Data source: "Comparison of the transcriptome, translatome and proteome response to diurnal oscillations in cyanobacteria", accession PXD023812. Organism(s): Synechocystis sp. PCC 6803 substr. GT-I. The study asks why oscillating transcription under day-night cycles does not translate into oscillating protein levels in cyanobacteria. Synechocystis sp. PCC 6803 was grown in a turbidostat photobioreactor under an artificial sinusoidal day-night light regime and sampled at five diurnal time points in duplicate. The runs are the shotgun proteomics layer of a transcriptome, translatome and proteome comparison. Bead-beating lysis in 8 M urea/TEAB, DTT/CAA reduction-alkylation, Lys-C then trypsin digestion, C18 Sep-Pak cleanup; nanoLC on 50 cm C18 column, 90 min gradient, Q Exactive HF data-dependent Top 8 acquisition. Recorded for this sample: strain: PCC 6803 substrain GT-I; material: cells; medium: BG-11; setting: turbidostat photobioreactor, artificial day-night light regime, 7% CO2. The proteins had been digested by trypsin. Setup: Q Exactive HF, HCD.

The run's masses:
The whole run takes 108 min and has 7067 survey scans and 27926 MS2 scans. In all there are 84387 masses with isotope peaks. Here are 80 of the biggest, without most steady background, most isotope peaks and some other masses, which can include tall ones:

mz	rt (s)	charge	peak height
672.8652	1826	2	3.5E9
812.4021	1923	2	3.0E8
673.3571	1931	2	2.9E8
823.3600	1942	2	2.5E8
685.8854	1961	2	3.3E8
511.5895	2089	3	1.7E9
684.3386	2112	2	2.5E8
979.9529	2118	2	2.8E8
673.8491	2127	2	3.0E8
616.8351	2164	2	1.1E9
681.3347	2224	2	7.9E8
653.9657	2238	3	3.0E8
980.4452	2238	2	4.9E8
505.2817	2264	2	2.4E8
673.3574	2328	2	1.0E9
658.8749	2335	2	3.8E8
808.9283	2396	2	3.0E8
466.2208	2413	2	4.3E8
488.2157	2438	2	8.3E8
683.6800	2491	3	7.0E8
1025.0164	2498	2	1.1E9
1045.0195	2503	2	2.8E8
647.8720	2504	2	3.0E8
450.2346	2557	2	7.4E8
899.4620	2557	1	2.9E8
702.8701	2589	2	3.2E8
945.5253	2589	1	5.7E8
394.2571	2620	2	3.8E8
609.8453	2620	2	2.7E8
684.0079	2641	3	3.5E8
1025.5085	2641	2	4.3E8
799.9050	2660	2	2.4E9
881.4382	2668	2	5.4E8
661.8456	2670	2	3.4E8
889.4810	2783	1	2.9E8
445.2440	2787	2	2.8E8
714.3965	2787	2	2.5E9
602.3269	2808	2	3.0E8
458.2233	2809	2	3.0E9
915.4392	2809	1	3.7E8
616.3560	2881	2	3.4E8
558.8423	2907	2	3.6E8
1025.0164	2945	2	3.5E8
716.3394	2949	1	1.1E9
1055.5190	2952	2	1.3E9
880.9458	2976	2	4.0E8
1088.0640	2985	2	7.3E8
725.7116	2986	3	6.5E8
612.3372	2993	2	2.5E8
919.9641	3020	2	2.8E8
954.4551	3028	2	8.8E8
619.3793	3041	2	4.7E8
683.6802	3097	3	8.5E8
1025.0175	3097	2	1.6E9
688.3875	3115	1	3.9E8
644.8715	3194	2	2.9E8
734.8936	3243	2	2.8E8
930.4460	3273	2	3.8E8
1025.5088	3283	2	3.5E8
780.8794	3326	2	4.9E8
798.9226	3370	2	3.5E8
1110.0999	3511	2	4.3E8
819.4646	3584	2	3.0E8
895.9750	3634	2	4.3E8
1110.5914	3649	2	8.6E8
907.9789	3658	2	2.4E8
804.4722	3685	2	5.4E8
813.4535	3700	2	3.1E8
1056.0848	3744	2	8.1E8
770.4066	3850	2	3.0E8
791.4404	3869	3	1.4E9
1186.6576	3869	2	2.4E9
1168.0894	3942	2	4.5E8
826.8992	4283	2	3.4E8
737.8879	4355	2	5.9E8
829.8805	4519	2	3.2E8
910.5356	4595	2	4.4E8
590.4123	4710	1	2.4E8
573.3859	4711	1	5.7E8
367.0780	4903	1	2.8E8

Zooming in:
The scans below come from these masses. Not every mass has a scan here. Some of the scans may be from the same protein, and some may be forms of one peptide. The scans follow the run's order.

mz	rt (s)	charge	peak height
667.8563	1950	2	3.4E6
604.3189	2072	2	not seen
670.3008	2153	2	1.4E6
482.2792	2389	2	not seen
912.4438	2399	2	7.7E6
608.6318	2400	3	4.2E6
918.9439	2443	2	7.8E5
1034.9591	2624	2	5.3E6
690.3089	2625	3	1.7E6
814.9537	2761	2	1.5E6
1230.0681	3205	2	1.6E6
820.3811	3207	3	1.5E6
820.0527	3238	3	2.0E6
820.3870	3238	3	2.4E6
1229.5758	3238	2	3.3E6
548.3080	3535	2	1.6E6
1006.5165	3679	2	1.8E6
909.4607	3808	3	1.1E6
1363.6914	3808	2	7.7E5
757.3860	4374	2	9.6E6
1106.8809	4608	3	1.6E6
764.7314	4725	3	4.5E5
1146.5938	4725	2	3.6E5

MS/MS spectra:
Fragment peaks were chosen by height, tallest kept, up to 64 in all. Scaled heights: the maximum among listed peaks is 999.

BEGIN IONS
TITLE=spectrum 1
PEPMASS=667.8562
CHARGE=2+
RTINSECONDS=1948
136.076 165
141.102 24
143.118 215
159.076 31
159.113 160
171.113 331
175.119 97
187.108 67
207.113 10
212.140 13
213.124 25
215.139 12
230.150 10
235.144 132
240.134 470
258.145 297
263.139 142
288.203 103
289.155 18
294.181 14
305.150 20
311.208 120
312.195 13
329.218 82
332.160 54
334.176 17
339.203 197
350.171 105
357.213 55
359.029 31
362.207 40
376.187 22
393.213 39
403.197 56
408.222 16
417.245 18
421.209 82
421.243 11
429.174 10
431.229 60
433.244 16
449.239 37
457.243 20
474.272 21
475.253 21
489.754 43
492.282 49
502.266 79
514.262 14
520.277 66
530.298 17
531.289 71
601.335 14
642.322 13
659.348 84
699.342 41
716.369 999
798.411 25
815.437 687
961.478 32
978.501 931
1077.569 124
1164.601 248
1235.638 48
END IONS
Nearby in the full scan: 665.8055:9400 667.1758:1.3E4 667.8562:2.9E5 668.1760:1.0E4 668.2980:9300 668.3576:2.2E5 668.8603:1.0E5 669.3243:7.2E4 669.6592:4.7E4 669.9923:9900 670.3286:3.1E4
Marked peaks: y1 +R 175.119, y2 +I 288.203, y3 +E 417.245, y4 +N 531.289, y5 +Q 659.348, y6 +G 716.369, y7 +V 815.437, y7^2 408.222, y8 +Y 978.501, y8^2 489.754, y9 +V 1077.569, y10 +S 1164.601, y11 +A 1235.638, b2 +VA 171.113, b3 +S 258.145, b4 +V 357.213, b5 +Y 520.277, y4-17 514.262, y5-17 642.322, y6-17 699.342, y6-17^2 350.171, y7-17 798.411, y8-17 961.478, b3-18 240.134, b4-18 339.203, b5-18 502.266, b6-18 601.335, a2 143.118, a3 230.150, a4 329.218, a5 492.282, internal-AS 159.076, internal-SV-28 159.113, internal-SV 187.108, internal-VY-28 235.144, internal-VY 263.139, internal-VYV 362.207, internal-ASVY 421.209, internal-GQNE 429.174, internal-SVYV 449.239, imm Y 136.076
Best candidate: VASVYVGQNEIR
Match confidence: confident, 99%
Close rivals: none close

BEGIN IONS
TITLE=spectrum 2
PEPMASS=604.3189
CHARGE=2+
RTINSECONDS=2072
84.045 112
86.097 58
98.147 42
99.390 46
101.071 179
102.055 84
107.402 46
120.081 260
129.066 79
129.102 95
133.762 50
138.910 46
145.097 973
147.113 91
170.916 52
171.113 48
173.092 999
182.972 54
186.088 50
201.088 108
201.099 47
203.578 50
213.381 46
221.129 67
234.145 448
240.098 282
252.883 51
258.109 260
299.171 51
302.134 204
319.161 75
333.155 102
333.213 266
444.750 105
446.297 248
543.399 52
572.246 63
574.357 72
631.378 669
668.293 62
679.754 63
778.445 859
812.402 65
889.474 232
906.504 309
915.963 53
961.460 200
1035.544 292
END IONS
Marked peaks: y1 +K 147.113, y2 +S 234.145, y3 +V 333.213, y4 +L 446.297, y5 +Q 574.357, y6 +G 631.378, y7 +F 778.445, y8 +Q 906.504, y9 +E 1035.544, b2 +TA 173.092, b3 +E 302.134, y1-18 129.102, y8-17 889.474, y8-18^2 444.750, a2 145.097, internal-GQ 186.088, internal-AE 201.088, internal-EQ-18 240.098, internal-EQ 258.109, internal-GQL 299.171, internal-QFG 333.155, imm E-18 84.045, imm L/I 86.097, imm Q 101.071, imm E 102.055, imm F 120.081
Best candidate: TAEQFGQLVSK
Match confidence: confident, 99%
Close rivals: none close

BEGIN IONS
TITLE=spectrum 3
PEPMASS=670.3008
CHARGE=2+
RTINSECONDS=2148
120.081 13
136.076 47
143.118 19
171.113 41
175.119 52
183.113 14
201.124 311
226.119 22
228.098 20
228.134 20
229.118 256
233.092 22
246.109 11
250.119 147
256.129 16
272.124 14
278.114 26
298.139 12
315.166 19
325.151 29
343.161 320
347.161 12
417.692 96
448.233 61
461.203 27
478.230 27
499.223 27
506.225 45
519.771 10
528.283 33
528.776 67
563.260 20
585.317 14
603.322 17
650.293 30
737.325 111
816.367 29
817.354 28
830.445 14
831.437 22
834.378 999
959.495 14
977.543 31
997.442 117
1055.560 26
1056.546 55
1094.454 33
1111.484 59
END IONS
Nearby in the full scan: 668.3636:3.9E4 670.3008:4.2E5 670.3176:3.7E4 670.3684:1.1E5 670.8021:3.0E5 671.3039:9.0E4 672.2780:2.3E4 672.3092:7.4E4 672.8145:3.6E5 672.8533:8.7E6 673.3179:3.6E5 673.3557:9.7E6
Marked peaks: y1 +R 175.119, y3 +C[Carbamidomethyl]L 448.233, y4 +D 563.260, y5 +S 650.293, y6 +S 737.325, y7 +P 834.378, y7^2 417.692, y8 +Y 997.442, y8^2 499.223, y9 +N 1111.484, b2 +DL 229.118, b3 +N 343.161, b4 +Y 506.225, y7-18 816.367, y7-17 817.354, y9-17 1094.454, b3-18 325.151, a2 201.124, a3 315.166, a4 478.230, internal-LN 228.134, internal-NY-28 250.119, internal-PSS 272.124, internal-NY 278.114, imm Y 136.076
Best candidate: DLNYPSSDC[Carbamidomethyl]LR
Match confidence: confident, 99%
Close rivals: none close

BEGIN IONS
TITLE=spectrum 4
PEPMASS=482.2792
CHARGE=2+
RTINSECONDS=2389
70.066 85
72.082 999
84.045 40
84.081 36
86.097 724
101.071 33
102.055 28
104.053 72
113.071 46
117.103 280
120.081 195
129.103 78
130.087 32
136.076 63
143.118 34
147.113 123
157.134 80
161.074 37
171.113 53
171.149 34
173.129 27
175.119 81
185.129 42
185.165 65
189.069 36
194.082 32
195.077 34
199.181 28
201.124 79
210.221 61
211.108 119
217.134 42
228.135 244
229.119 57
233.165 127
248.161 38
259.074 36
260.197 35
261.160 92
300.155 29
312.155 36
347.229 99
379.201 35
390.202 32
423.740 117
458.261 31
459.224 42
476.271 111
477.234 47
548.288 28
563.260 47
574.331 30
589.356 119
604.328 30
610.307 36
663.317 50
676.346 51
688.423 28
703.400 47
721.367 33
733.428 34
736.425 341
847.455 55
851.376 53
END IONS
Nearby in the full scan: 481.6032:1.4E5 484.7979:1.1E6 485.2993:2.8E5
Marked peaks: y1 +K 147.113, y2 +L 260.197, y3 +S 347.229, y4 +E 476.271, y5 +I 589.356, y6 +F 736.425, b2 +VQ 228.135, y1-18 129.103, y1-17 130.087, y4-18 458.261, y7-17 847.455, y7-18^2 423.740, b2-17 211.108, internal-SL-28 173.129, internal-SL 201.124, internal-FI-28 233.165, internal-FI 261.160, internal-FIE 390.202, internal-FIES 477.234, imm V 72.082, imm E-18 84.045, imm K-17 84.081, imm L/I 86.097, imm Q 101.071, imm E 102.055, imm F 120.081
Best candidate: VQFIESLK
Match confidence: confident, 99%
Close rivals: none close

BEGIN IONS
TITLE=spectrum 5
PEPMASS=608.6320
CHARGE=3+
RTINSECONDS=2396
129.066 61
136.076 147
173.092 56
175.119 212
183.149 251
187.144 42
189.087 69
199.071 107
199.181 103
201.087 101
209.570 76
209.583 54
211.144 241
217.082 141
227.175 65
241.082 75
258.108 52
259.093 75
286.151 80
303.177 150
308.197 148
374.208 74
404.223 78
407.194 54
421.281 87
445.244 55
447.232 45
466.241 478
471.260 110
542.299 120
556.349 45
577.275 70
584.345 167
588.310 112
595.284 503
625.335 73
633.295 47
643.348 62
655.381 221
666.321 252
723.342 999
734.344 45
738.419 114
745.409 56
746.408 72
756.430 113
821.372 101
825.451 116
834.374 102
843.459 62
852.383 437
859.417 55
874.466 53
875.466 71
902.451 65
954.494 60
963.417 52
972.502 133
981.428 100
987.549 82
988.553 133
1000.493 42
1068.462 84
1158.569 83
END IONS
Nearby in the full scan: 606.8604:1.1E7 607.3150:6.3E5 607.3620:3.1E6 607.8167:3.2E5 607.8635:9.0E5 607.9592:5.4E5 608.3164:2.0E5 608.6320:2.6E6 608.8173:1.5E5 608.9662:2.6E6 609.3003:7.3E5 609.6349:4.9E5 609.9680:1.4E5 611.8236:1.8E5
Marked peaks: y1 +R 175.119, y2 +Q 303.177, y3 +Y 466.241, y4 +E 595.284, y5 +A 666.321, y6 +G 723.342, y7 +E 852.383, y8 +E 981.428, y9 +S 1068.462, b2 +LP 211.144, b3 +P 308.197, b4 +L 421.281, b5 +Y 584.345, b6 +A 655.381, b7 +T 756.430, b8 +S 843.459, b9 +E 972.502, b11 +EG 1158.569, y2-17 286.151, y4-18 577.275, y7-18 834.374, y8-18 963.417, b7-18 738.419, b8-18 825.451, b9-18 954.494, a2 183.149, a5 556.349, internal-GA 129.066, internal-AT 173.092, internal-TS 189.087, internal-SE-18 199.071, internal-AE 201.087, internal-SE 217.082, internal-EE-18 241.082, internal-EGA 258.108, internal-EE 259.093, internal-PLY 374.208, internal-PLYA 445.244, internal-PPLY 471.260, internal-PPLYA 542.299, internal-PPLYAT 643.348, imm Y 136.076
Best candidate: LPPLYATSEEGAEYQR
Match confidence: fairly confident, 95%
Close rivals: PLPLYATSEEGAEYQR (doubtful, 5%)
The peaks leave doubt about the order of one residue pair.

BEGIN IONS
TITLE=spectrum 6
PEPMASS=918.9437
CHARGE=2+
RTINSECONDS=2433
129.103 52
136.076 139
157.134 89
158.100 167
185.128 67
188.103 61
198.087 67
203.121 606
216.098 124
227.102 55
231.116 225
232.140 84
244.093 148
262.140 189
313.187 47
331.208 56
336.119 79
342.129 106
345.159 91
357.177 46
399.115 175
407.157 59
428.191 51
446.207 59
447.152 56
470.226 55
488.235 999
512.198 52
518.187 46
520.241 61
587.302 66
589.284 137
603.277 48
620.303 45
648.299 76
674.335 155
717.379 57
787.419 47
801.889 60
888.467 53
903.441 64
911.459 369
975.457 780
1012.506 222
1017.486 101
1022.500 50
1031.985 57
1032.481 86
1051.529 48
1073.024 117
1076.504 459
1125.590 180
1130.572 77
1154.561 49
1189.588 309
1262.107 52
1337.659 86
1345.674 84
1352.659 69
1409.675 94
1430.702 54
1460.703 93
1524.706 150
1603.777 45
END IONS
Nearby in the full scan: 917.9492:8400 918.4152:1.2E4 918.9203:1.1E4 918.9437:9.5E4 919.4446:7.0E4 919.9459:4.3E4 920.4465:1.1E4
Marked peaks: y2 +GR 232.140, y3 +V 331.208, y9 975.457, y9^2 488.235, y10 +T 1076.504, y11 +L 1189.588, y12 +Y 1352.659, y13 +G 1409.675, y14 +D 1524.706, b2 +AL 185.128, b3 +Q 313.187, b6 +DGY 648.299, y9-64 911.459, y11-64 1125.590, y13-64 1345.674, y14-64 1460.703, b10-18 1012.506, a2 157.134, a6 620.303, internal-QD-28 216.098, internal-QD 244.093, internal-DGY 336.119, internal-LQD 357.177, imm Y 136.076
Best candidate: ALQDGYLTPAM[Oxidation]EAEVGR
Match confidence: confident, 99%
Close rivals: none close

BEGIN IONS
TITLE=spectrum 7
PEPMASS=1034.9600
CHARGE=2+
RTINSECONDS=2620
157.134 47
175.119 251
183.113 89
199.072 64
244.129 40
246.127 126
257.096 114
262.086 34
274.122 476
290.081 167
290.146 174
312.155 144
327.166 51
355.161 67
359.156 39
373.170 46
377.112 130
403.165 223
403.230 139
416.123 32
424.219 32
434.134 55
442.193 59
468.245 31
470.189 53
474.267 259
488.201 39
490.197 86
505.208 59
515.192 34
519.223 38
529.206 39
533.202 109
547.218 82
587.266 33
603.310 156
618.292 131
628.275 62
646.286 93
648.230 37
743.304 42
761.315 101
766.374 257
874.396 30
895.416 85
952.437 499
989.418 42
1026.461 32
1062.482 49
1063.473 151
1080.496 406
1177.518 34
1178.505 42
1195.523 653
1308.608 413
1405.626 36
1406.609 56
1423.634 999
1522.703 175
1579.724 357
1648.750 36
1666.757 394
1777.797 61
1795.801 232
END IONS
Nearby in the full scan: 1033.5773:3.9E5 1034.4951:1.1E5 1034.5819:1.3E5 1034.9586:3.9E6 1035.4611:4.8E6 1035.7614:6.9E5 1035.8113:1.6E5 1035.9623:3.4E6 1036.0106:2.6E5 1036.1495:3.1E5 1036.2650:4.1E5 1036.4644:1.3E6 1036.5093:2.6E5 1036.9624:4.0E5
Marked peaks: y1 +R 175.119, y2 +D 290.146, y3 +L 403.230, y4 +A 474.267, y5 +E 603.310, y6 +Y 766.374, y7 +E 895.416, y8 +G 952.437, y9 +Q 1080.496, y10 +D 1195.523, y11 +L 1308.608, y12 +D 1423.634, y13 +V 1522.703, y14 +G 1579.724, y15 +S 1666.757, y16 +E 1795.801, b2 +LC[Carbamidomethyl] 274.122, b3 +E 403.165, b4 +S 490.197, b5 +G 547.218, b6 +V 646.286, b7 +D 761.315, b8 +L 874.396, b9 +D 989.418, y9-18 1062.482, y9-17 1063.473, y10-18 1177.518, y10-17 1178.505, y12-18 1405.626, y12-17 1406.609, y15-18 1648.750, y16-18 1777.797, b5-18 529.206, b6-18 628.275, b7-18 743.304, a2 246.127, a5 519.223, a6 618.292, internal-SGV 244.129, internal-C[Carbamidomethyl]E-28 262.086, internal-C[Carbamidomethyl]E 290.081, internal-SGVD 359.156, internal-ESGV 373.170, internal-C[Carbamidomethyl]ES 377.112, internal-C[Carbamidomethyl]ESG 434.134
Best candidate: LC[Carbamidomethyl]ESGVDLDQGEYEALDR
Match confidence: confident, 99%
Close rivals: none close

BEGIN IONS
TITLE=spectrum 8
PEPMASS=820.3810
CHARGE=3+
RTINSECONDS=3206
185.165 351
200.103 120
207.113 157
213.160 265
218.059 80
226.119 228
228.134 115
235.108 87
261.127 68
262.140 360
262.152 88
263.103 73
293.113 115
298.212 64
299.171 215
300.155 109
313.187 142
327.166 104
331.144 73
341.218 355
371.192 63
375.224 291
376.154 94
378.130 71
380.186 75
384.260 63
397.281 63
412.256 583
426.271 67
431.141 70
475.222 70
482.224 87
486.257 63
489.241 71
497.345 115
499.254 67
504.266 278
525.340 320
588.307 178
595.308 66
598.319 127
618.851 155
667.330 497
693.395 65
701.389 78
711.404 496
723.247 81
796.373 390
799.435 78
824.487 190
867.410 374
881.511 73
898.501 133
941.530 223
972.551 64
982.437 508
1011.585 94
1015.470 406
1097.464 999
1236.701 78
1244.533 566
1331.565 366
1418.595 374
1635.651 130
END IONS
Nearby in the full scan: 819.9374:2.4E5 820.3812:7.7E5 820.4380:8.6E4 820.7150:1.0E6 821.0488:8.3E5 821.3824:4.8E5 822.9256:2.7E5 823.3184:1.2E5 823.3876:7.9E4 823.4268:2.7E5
Marked peaks: y2 +DK 262.140, y3 +I 375.224, y4 +E 504.266, y5 +Y 667.330, y6 +E 796.373, y7 +A 867.410, y8 +D 982.437, y9 +D 1097.464, y10 +F 1244.533, y11 +S 1331.565, y12 +S 1418.595, y14 +GC[Carbamidomethyl] 1635.651, b2 +IV 213.160, b3 +Q 341.218, b4 +A 412.256, b5 +L 525.340, b7 +N[Deamidated]A 711.404, b8 +L 824.487, b9 +G 881.511, y4-18 486.257, b7-18 693.395, a2 185.165, a4 384.260, a5 497.345, internal-QA 200.103, internal-SF-28 207.113, internal-GC[Carbamidomethyl] 218.059, internal-VQ 228.134, internal-SF 235.108, internal-FD 263.103, internal-EY 293.113, internal-VQA 299.171, internal-ALN[Deamidated] 300.155, internal-QAL 313.187, internal-LGC[Carbamidomethyl] 331.144, internal-ALN[Deamidated]A 371.192, internal-FDD 378.130, internal-DDAE 431.141
Best candidate: IVQALN[Deamidated]ALGC[Carbamidomethyl]SSFDDAEYEIDK
Match confidence: fairly confident, 95%
Close rivals: none close

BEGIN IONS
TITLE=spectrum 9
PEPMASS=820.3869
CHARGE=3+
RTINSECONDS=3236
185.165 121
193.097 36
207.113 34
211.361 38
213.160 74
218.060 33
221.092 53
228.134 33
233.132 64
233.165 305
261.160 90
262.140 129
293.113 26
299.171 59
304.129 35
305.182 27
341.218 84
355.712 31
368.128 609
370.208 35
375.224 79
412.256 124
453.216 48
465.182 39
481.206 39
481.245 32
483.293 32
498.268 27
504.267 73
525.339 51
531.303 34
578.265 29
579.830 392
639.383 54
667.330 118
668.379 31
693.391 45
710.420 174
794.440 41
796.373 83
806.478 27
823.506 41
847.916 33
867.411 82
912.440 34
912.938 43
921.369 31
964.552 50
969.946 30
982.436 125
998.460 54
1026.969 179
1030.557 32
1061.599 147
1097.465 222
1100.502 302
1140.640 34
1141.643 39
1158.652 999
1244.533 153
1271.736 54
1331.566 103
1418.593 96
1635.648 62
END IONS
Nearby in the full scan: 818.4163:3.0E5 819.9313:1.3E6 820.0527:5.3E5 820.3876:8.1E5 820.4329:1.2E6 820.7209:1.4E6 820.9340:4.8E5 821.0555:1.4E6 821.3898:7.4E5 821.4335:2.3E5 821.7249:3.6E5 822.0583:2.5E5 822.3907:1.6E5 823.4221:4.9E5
Marked peaks: y2 +DK 262.140, y3 +I 375.224, y4 +E 504.267, y5 +Y 667.330, y6 +E 796.373, y7 +A 867.411, y8 +D 982.436, y9 +D 1097.465, y10 +F 1244.533, y11 +S 1331.566, y12 +S 1418.593, y14 +GC[Carbamidomethyl] 1635.648, b2 +IV 213.160, b3 +Q 341.218, b4 +A 412.256, b5 +L 525.339, b6 +N 639.383, b7 +A 710.420, b8 +L 823.506, b7-17 693.391, b8-17 806.478, a2 185.165, internal-VQA 299.171, internal-ALNA 370.208
Best candidate: IVQALNALGC[Carbamidomethyl]SSFDDAEYEIDK as its M+1 isotope
Match confidence: confident, 99%
Close rivals: none close

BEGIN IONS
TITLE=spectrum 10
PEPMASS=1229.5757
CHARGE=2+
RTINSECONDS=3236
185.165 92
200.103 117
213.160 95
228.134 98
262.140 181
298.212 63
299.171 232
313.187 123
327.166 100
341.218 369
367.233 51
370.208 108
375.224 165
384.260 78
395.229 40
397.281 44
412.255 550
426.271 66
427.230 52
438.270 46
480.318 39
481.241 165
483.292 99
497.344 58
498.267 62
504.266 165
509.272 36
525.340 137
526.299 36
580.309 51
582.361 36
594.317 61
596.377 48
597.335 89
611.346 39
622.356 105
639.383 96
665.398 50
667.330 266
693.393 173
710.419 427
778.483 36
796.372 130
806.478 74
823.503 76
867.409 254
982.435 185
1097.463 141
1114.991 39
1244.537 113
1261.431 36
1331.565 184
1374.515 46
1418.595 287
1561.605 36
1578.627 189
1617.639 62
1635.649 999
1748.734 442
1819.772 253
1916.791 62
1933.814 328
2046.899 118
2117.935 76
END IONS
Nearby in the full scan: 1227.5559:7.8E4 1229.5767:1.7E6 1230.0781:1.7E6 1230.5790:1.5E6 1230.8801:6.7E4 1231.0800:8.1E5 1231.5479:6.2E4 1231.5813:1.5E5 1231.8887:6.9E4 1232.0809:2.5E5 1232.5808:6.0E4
Against scan 8, this peptide measures about 0.98 Da lighter. Shared peaks include that scan's y6, y7, y8, y9, y10, y11, y12 and y14. Shifted by that mass: that scan's b7 to 710.419, b8 to 823.503.
Marked peaks: y2 +DK 262.140, y3 +I 375.224, y4 +E 504.266, y5 +Y 667.330, y6 +E 796.372, y7 +A 867.409, y8 +D 982.435, y9 +D 1097.463, y10 +F 1244.537, y11 +S 1331.565, y12 +S 1418.595, y13 +C[Carbamidomethyl] 1578.627, y14 +G 1635.649, y15 +L 1748.734, y16 +A 1819.772, y17 +N 1933.814, y18 +L 2046.899, y19 +A 2117.935, b2 +IV 213.160, b3 +Q 341.218, b4 +A 412.255, b5 +L 525.340, b6 +N 639.383, b7 +A 710.419, b8 +L 823.503, y13-17 1561.605, y14-18 1617.639, y17-17 1916.791, y20-17^2 1114.991, b4-17 395.229, b6-17 622.356, b7-17 693.393, b8-17 806.478, a2 185.165, a4 384.260, a5 497.344, internal-QA 200.103, internal-VQ 228.134, internal-VQA 299.171, internal-QAL 313.187, internal-ALNA 370.208, internal-QALN 427.230
Best candidate: IVQALNALGC[Carbamidomethyl]SSFDDAEYEIDK
Match confidence: confident, 99%
Close rivals: none close

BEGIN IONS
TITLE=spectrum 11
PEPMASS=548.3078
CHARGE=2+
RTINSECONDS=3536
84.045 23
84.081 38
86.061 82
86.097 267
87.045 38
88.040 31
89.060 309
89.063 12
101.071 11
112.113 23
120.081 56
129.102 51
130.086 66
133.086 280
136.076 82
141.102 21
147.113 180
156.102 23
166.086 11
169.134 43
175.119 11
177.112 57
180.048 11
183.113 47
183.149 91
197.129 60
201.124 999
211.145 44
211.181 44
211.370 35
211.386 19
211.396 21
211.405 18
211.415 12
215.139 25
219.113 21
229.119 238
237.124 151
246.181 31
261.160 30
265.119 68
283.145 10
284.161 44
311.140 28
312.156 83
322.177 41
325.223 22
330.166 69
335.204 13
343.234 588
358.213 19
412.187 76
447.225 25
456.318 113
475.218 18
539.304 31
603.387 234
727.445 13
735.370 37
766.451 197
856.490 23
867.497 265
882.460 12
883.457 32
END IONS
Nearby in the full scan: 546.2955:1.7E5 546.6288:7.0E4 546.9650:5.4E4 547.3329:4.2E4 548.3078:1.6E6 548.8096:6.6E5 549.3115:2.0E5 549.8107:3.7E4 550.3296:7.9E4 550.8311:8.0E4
Marked peaks: y1 +K 147.113, y2 +V 246.181, y3 +P 343.234, y4 +L 456.318, y5 +F 603.387, y6 +Y 766.451, y7 +T 867.497, b2 +DL 229.119, b3 +T 330.166, y1-18 129.102, y1-17 130.086, y3-18 325.223, b3-18 312.156, b4-18 475.218, b6-18 735.370, a1 88.040, a2 201.124, precursor-18^2 539.304, internal-PV-28 169.134, internal-LP-28 183.149, internal-PV 197.129, internal-LP 211.145, internal-LT 215.139, internal-TY-28 237.124, internal-FL 261.160, internal-TY 265.119, internal-YF-28 283.145, internal-YF 311.140, internal-FLP 358.213, internal-TYF 412.187, imm K-17 84.081, imm L/I 86.097, imm F 120.081, imm Y 136.076
Best candidate: DLTYFLPVK
Match confidence: confident, 99%
Close rivals: none close

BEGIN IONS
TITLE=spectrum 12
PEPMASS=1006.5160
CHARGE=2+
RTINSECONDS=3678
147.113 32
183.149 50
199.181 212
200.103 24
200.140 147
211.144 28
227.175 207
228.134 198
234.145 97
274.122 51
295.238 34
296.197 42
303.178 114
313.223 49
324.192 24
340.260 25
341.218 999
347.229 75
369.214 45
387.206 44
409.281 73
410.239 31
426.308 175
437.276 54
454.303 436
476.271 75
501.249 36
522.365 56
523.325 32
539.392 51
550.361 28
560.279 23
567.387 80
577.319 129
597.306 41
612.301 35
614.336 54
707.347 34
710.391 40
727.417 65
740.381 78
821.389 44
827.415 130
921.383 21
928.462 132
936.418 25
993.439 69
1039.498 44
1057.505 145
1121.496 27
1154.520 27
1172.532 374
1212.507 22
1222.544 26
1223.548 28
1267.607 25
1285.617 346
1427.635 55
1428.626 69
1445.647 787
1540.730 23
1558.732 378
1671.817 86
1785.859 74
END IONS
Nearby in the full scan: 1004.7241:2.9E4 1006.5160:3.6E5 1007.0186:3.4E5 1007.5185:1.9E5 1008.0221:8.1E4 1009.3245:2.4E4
Marked peaks: y1 +K 147.113, y2 +S 234.145, y3 +L 347.229, y4 +E 476.271, y5 +T 577.319, y6 +Y 740.381, y7 +S 827.415, y8 +T 928.462, y9 +E 1057.505, y10 +D 1172.532, y11 +L 1285.617, y12 +C[Carbamidomethyl] 1445.647, y13 +L 1558.732, y14 +L 1671.817, y15 +N 1785.859, b2 +LI 227.175, b3 +N 341.218, b4 +L 454.303, b5 +L 567.387, b6 +C[Carbamidomethyl] 727.417, y9-18 1039.498, y10-18 1154.520, y11-18 1267.607, y12-18 1427.635, y12-17 1428.626, y13-18 1540.730, b3-17 324.192, b4-17 437.276, b5-17 550.361, b6-17 710.391, a2 199.181, a3 313.223, a4 426.308, a5 539.392, internal-IN-28 200.140, internal-IN 228.134, internal-LC[Carbamidomethyl] 274.122, internal-LLC[Carbamidomethyl] 387.206, internal-NLLC[Carbamidomethyl] 501.249
Best candidate: LINLLC[Carbamidomethyl]LDETSYTELSK
Match confidence: confident, 99%
Close rivals: none close

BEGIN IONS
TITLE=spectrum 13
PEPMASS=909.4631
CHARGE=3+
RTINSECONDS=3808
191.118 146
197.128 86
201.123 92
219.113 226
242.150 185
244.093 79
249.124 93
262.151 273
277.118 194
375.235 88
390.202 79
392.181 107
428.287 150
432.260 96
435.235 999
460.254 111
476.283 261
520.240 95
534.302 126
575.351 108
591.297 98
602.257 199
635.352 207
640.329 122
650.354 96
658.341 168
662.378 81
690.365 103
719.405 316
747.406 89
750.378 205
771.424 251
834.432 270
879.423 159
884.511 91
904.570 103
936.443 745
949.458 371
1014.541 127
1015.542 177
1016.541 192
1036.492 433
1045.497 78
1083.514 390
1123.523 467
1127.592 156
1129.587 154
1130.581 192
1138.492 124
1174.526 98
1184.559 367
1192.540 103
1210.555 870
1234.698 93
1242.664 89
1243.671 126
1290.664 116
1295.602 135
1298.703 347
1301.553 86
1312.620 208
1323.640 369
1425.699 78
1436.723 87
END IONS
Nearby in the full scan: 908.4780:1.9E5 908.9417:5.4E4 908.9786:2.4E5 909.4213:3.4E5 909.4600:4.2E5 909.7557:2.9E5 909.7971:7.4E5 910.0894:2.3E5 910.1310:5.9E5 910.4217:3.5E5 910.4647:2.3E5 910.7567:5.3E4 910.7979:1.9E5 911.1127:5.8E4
Marked peaks: y2 +SR 262.151, y3 +I 375.235, y4 +T 476.283, y5 +V 575.351, y6 +S 662.378, y7 +G 719.405, y8 +D 834.432, y9 +D 949.458, y10 +S 1036.492, y11 +S 1123.523, y12 +S 1210.555, y13 +L 1323.640, y14 +L 1436.723, b3 +AAV 242.150, b7 658.341, b8 +I 771.424, b9 +L 884.511, b11 +QD 1127.592, b12 +Y 1290.664, y12-18 1192.540, b7-18 640.329, internal-VT 201.123, internal-QD 244.093, internal-DYL 392.181, internal-LQDY 520.240
Best candidate: AAVTDSLILQDYLLSSSDDGSVTISR
Match confidence: confident, 99%
Close rivals: none close

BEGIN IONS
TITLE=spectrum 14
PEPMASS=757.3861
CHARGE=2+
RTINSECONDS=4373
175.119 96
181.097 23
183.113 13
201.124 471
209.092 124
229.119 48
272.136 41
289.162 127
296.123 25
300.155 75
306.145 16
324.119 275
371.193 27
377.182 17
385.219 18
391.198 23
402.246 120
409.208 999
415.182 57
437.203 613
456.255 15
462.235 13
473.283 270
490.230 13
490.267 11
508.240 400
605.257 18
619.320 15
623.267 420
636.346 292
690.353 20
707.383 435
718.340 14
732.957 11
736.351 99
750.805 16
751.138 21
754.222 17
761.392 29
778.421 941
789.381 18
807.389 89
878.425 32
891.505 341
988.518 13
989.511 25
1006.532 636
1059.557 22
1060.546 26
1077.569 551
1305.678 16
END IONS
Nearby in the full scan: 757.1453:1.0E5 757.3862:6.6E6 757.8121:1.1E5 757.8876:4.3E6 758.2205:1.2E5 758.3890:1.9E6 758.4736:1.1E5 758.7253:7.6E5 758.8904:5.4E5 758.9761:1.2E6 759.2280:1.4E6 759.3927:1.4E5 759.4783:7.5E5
Marked peaks: y1 +R 175.119, y2 +N 289.162, y3 +L 402.246, y4 +A 473.283, y5 +Y 636.346, y6 +A 707.383, y7 +A 778.421, y8 +I 891.505, y9 +D 1006.532, y10 +A 1077.569, y12 +DI 1305.678, b2 +[Gln->pyro-Glu]-QP 209.092, b3 +D 324.119, b4 +I 437.203, b5 +A 508.240, b6 +D 623.267, b7 +I 736.351, b8 +A 807.389, b9 +A 878.425, y2-17 272.136, y3-17 385.219, y4-17 456.255, y5-17 619.320, y6-17 690.353, y7-17 761.392, y9-18 988.518, y9-17 989.511, y10-18 1059.557, y10-17 1060.546, b5-18 490.230, b6-18 605.257, b7-18 718.340, b8-18 789.381, a2 181.097, a3 296.123, a4 409.208, internal-DI-28 201.124, internal-DI 229.119, internal-DIA 300.155, internal-AAY 306.145, internal-ADIA 371.193, internal-AAYA 377.182, internal-DIAD 415.182, internal-YALN 462.235
Best candidate: [Gln->pyro-Glu]-QPDIADIAAYALNR
Match confidence: confident, 99%
Close rivals: none close

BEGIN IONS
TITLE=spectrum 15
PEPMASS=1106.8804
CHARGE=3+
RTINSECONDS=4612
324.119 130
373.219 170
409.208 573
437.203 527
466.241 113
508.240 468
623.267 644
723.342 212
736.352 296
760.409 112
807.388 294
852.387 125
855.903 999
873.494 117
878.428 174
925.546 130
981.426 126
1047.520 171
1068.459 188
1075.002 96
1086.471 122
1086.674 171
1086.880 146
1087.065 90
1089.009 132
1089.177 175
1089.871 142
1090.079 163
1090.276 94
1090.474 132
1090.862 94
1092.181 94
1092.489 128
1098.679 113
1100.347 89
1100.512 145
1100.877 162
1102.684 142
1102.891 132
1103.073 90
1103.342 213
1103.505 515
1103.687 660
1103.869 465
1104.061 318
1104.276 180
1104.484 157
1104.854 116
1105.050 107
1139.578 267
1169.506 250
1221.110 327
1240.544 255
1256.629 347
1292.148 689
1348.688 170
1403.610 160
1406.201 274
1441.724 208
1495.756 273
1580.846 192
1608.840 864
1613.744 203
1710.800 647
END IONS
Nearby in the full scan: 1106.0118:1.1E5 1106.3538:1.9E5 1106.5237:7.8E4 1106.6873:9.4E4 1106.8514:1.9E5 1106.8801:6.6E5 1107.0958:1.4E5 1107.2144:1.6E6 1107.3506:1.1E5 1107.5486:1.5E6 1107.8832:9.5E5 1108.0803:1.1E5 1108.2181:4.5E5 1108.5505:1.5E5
Compared with scan 14, the neutral mass is about 1804.86 Da heavier. Shared peaks include scan 14's b3, b4, b5, b6, b7, b8 and b9.
Marked peaks: y3 +YQR 466.241, y6 +GAE 723.342, y7 +E 852.387, y8 +E 981.426, y9 +S 1068.459, y10 +T 1169.506, y11 +A 1240.544, y12 +Y 1403.610, y14 +PL 1613.744, y15 +P 1710.800, y15^2 855.903, y18^2 +NRL 1047.520, y19^2 +L 1104.061, y20^2 +A 1139.578, y21^2 +Y 1221.110, y22^2 +A 1256.629, y23^2 +A 1292.148, y24^2 +I 1348.688, y25^2 +D 1406.201, y26^2 +A 1441.724, b3 +[Gln->pyro-Glu]-QPD 324.119, b4 +I 437.203, b5 +A 508.240, b6 +D 623.267, b7 +I 736.352, b8 +A 807.388, b9 +A 878.428, b14 1495.756, b15 +L 1608.840, a4 409.208, a15 1580.846, precursor-18^3 1100.877
Best candidate: [Gln->pyro-Glu]-QPDIADIAAYALNRLPPLYATSEEGAEYQR
Match confidence: confident, 99%
Close rivals: none close

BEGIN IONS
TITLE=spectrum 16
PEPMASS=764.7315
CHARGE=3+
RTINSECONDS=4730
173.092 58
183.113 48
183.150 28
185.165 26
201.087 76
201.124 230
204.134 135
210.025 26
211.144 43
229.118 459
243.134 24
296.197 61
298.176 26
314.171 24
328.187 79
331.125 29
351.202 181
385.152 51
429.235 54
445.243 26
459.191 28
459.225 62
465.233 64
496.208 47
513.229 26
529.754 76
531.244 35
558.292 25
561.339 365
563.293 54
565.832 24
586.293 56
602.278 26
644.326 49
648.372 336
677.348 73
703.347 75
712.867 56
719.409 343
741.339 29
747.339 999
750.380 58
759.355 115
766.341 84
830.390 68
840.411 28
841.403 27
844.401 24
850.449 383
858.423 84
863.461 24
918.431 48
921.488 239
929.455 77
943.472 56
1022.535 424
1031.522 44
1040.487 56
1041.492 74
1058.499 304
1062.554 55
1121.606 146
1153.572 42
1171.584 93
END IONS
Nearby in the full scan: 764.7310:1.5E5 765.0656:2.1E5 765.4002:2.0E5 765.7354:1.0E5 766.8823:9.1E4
Marked peaks: y2 +GK 204.134, y3 +F 351.202, y5 +PL 561.339, y6 +S 648.372, y7 +A 719.409, y8 +M 850.449, y9 +A 921.488, y10 +T 1022.535, y11 +V 1121.606, b2 +VE 229.118, b3 +V 328.187, b4 +T 429.235, b6 +SQ 644.326, b7 +D 759.355, b8 +V 858.423, b9 +A 929.455, b10 +E 1058.499, b11 +L 1171.584, b7-18 741.339, b8-18 840.411, b10-18 1040.487, b11-18 1153.572, a2 201.124, internal-TA 173.092, internal-PL-28 183.150, internal-AE 201.087, internal-PL 211.144, internal-EL 243.134, internal-SPL 298.176, internal-AEL 314.171, internal-SQD 331.125, internal-SPLF 445.243
Best candidate: VEVTSQDVAELVTAMASPLFGK
Match confidence: confident, 99%
Close rivals: none close

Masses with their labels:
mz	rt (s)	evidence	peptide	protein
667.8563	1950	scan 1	VASVYVGQNEIR	ftsH4
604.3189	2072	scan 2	TAEQFGQLVSK	ccmO
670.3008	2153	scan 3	DLNYPSSDC[Carbamidomethyl]LR	Slr1066 protein (P72902)
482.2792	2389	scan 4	VQFIESLK	Type I restriction enzyme endonuclease subunit (Q6YRQ2)
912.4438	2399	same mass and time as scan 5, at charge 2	LPPLYATSEEGAEYQR	Slr1970 protein (P74113)
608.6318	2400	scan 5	LPPLYATSEEGAEYQR	Slr1970 protein (P74113)
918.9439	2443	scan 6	ALQDGYLTPAM[Oxidation]EAEVGR	Slr1970 protein (P74113)
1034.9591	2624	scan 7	LC[Carbamidomethyl]ESGVDLDQGEYEALDR	Slr1970 protein (P74113)
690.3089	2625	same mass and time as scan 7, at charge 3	LC[Carbamidomethyl]ESGVDLDQGEYEALDR	Slr1970 protein (P74113)
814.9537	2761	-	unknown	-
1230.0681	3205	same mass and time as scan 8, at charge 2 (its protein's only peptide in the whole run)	IVQALN[Deamidated]ALGC[Carbamidomethyl]SSFDDAEYEIDK	Ssr1853 protein (P72639) (rests on one peptide)
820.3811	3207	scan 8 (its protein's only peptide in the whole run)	IVQALN[Deamidated]ALGC[Carbamidomethyl]SSFDDAEYEIDK	Ssr1853 protein (P72639) (rests on one peptide)
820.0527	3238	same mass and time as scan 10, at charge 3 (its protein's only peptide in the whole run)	IVQALNALGC[Carbamidomethyl]SSFDDAEYEIDK	Ssr1853 protein (P72639) (rests on one peptide)
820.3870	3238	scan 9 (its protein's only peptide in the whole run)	IVQALNALGC[Carbamidomethyl]SSFDDAEYEIDK as its M+1 isotope	Ssr1853 protein (P72639) (rests on one peptide)
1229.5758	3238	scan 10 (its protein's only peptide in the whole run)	IVQALNALGC[Carbamidomethyl]SSFDDAEYEIDK	Ssr1853 protein (P72639) (rests on one peptide)
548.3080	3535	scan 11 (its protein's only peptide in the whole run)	DLTYFLPVK	moeA (rests on one peptide)
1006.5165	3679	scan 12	LINLLC[Carbamidomethyl]LDETSYTELSK	Slr1066 protein (P72902)
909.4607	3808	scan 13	AAVTDSLILQDYLLSSSDDGSVTISR	Sll1315 protein (P73588)
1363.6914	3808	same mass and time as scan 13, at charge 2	AAVTDSLILQDYLLSSSDDGSVTISR	Sll1315 protein (P73588)
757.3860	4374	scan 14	[Gln->pyro-Glu]-QPDIADIAAYALNR	Slr1970 protein (P74113)
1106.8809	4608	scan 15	[Gln->pyro-Glu]-QPDIADIAAYALNRLPPLYATSEEGAEYQR	Slr1970 protein (P74113)
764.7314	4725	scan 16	VEVTSQDVAELVTAMASPLFGK	Short-chain alcohol dehydrogenase family (P73359)
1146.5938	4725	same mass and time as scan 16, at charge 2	VEVTSQDVAELVTAMASPLFGK	Short-chain alcohol dehydrogenase family (P73359)

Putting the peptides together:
- Scans 3 and 12: 2 peptides of Slr1066 protein (slr1066, P72902). These scans cover residues 270-280 and 356-372 of its 401 residues.
- Scans 5, 6, 7, 14 and 15: 5 peptides of Slr1970 protein (slr1970, P74113). These scans cover residues 10-44 and 88-117 of its 173 residues.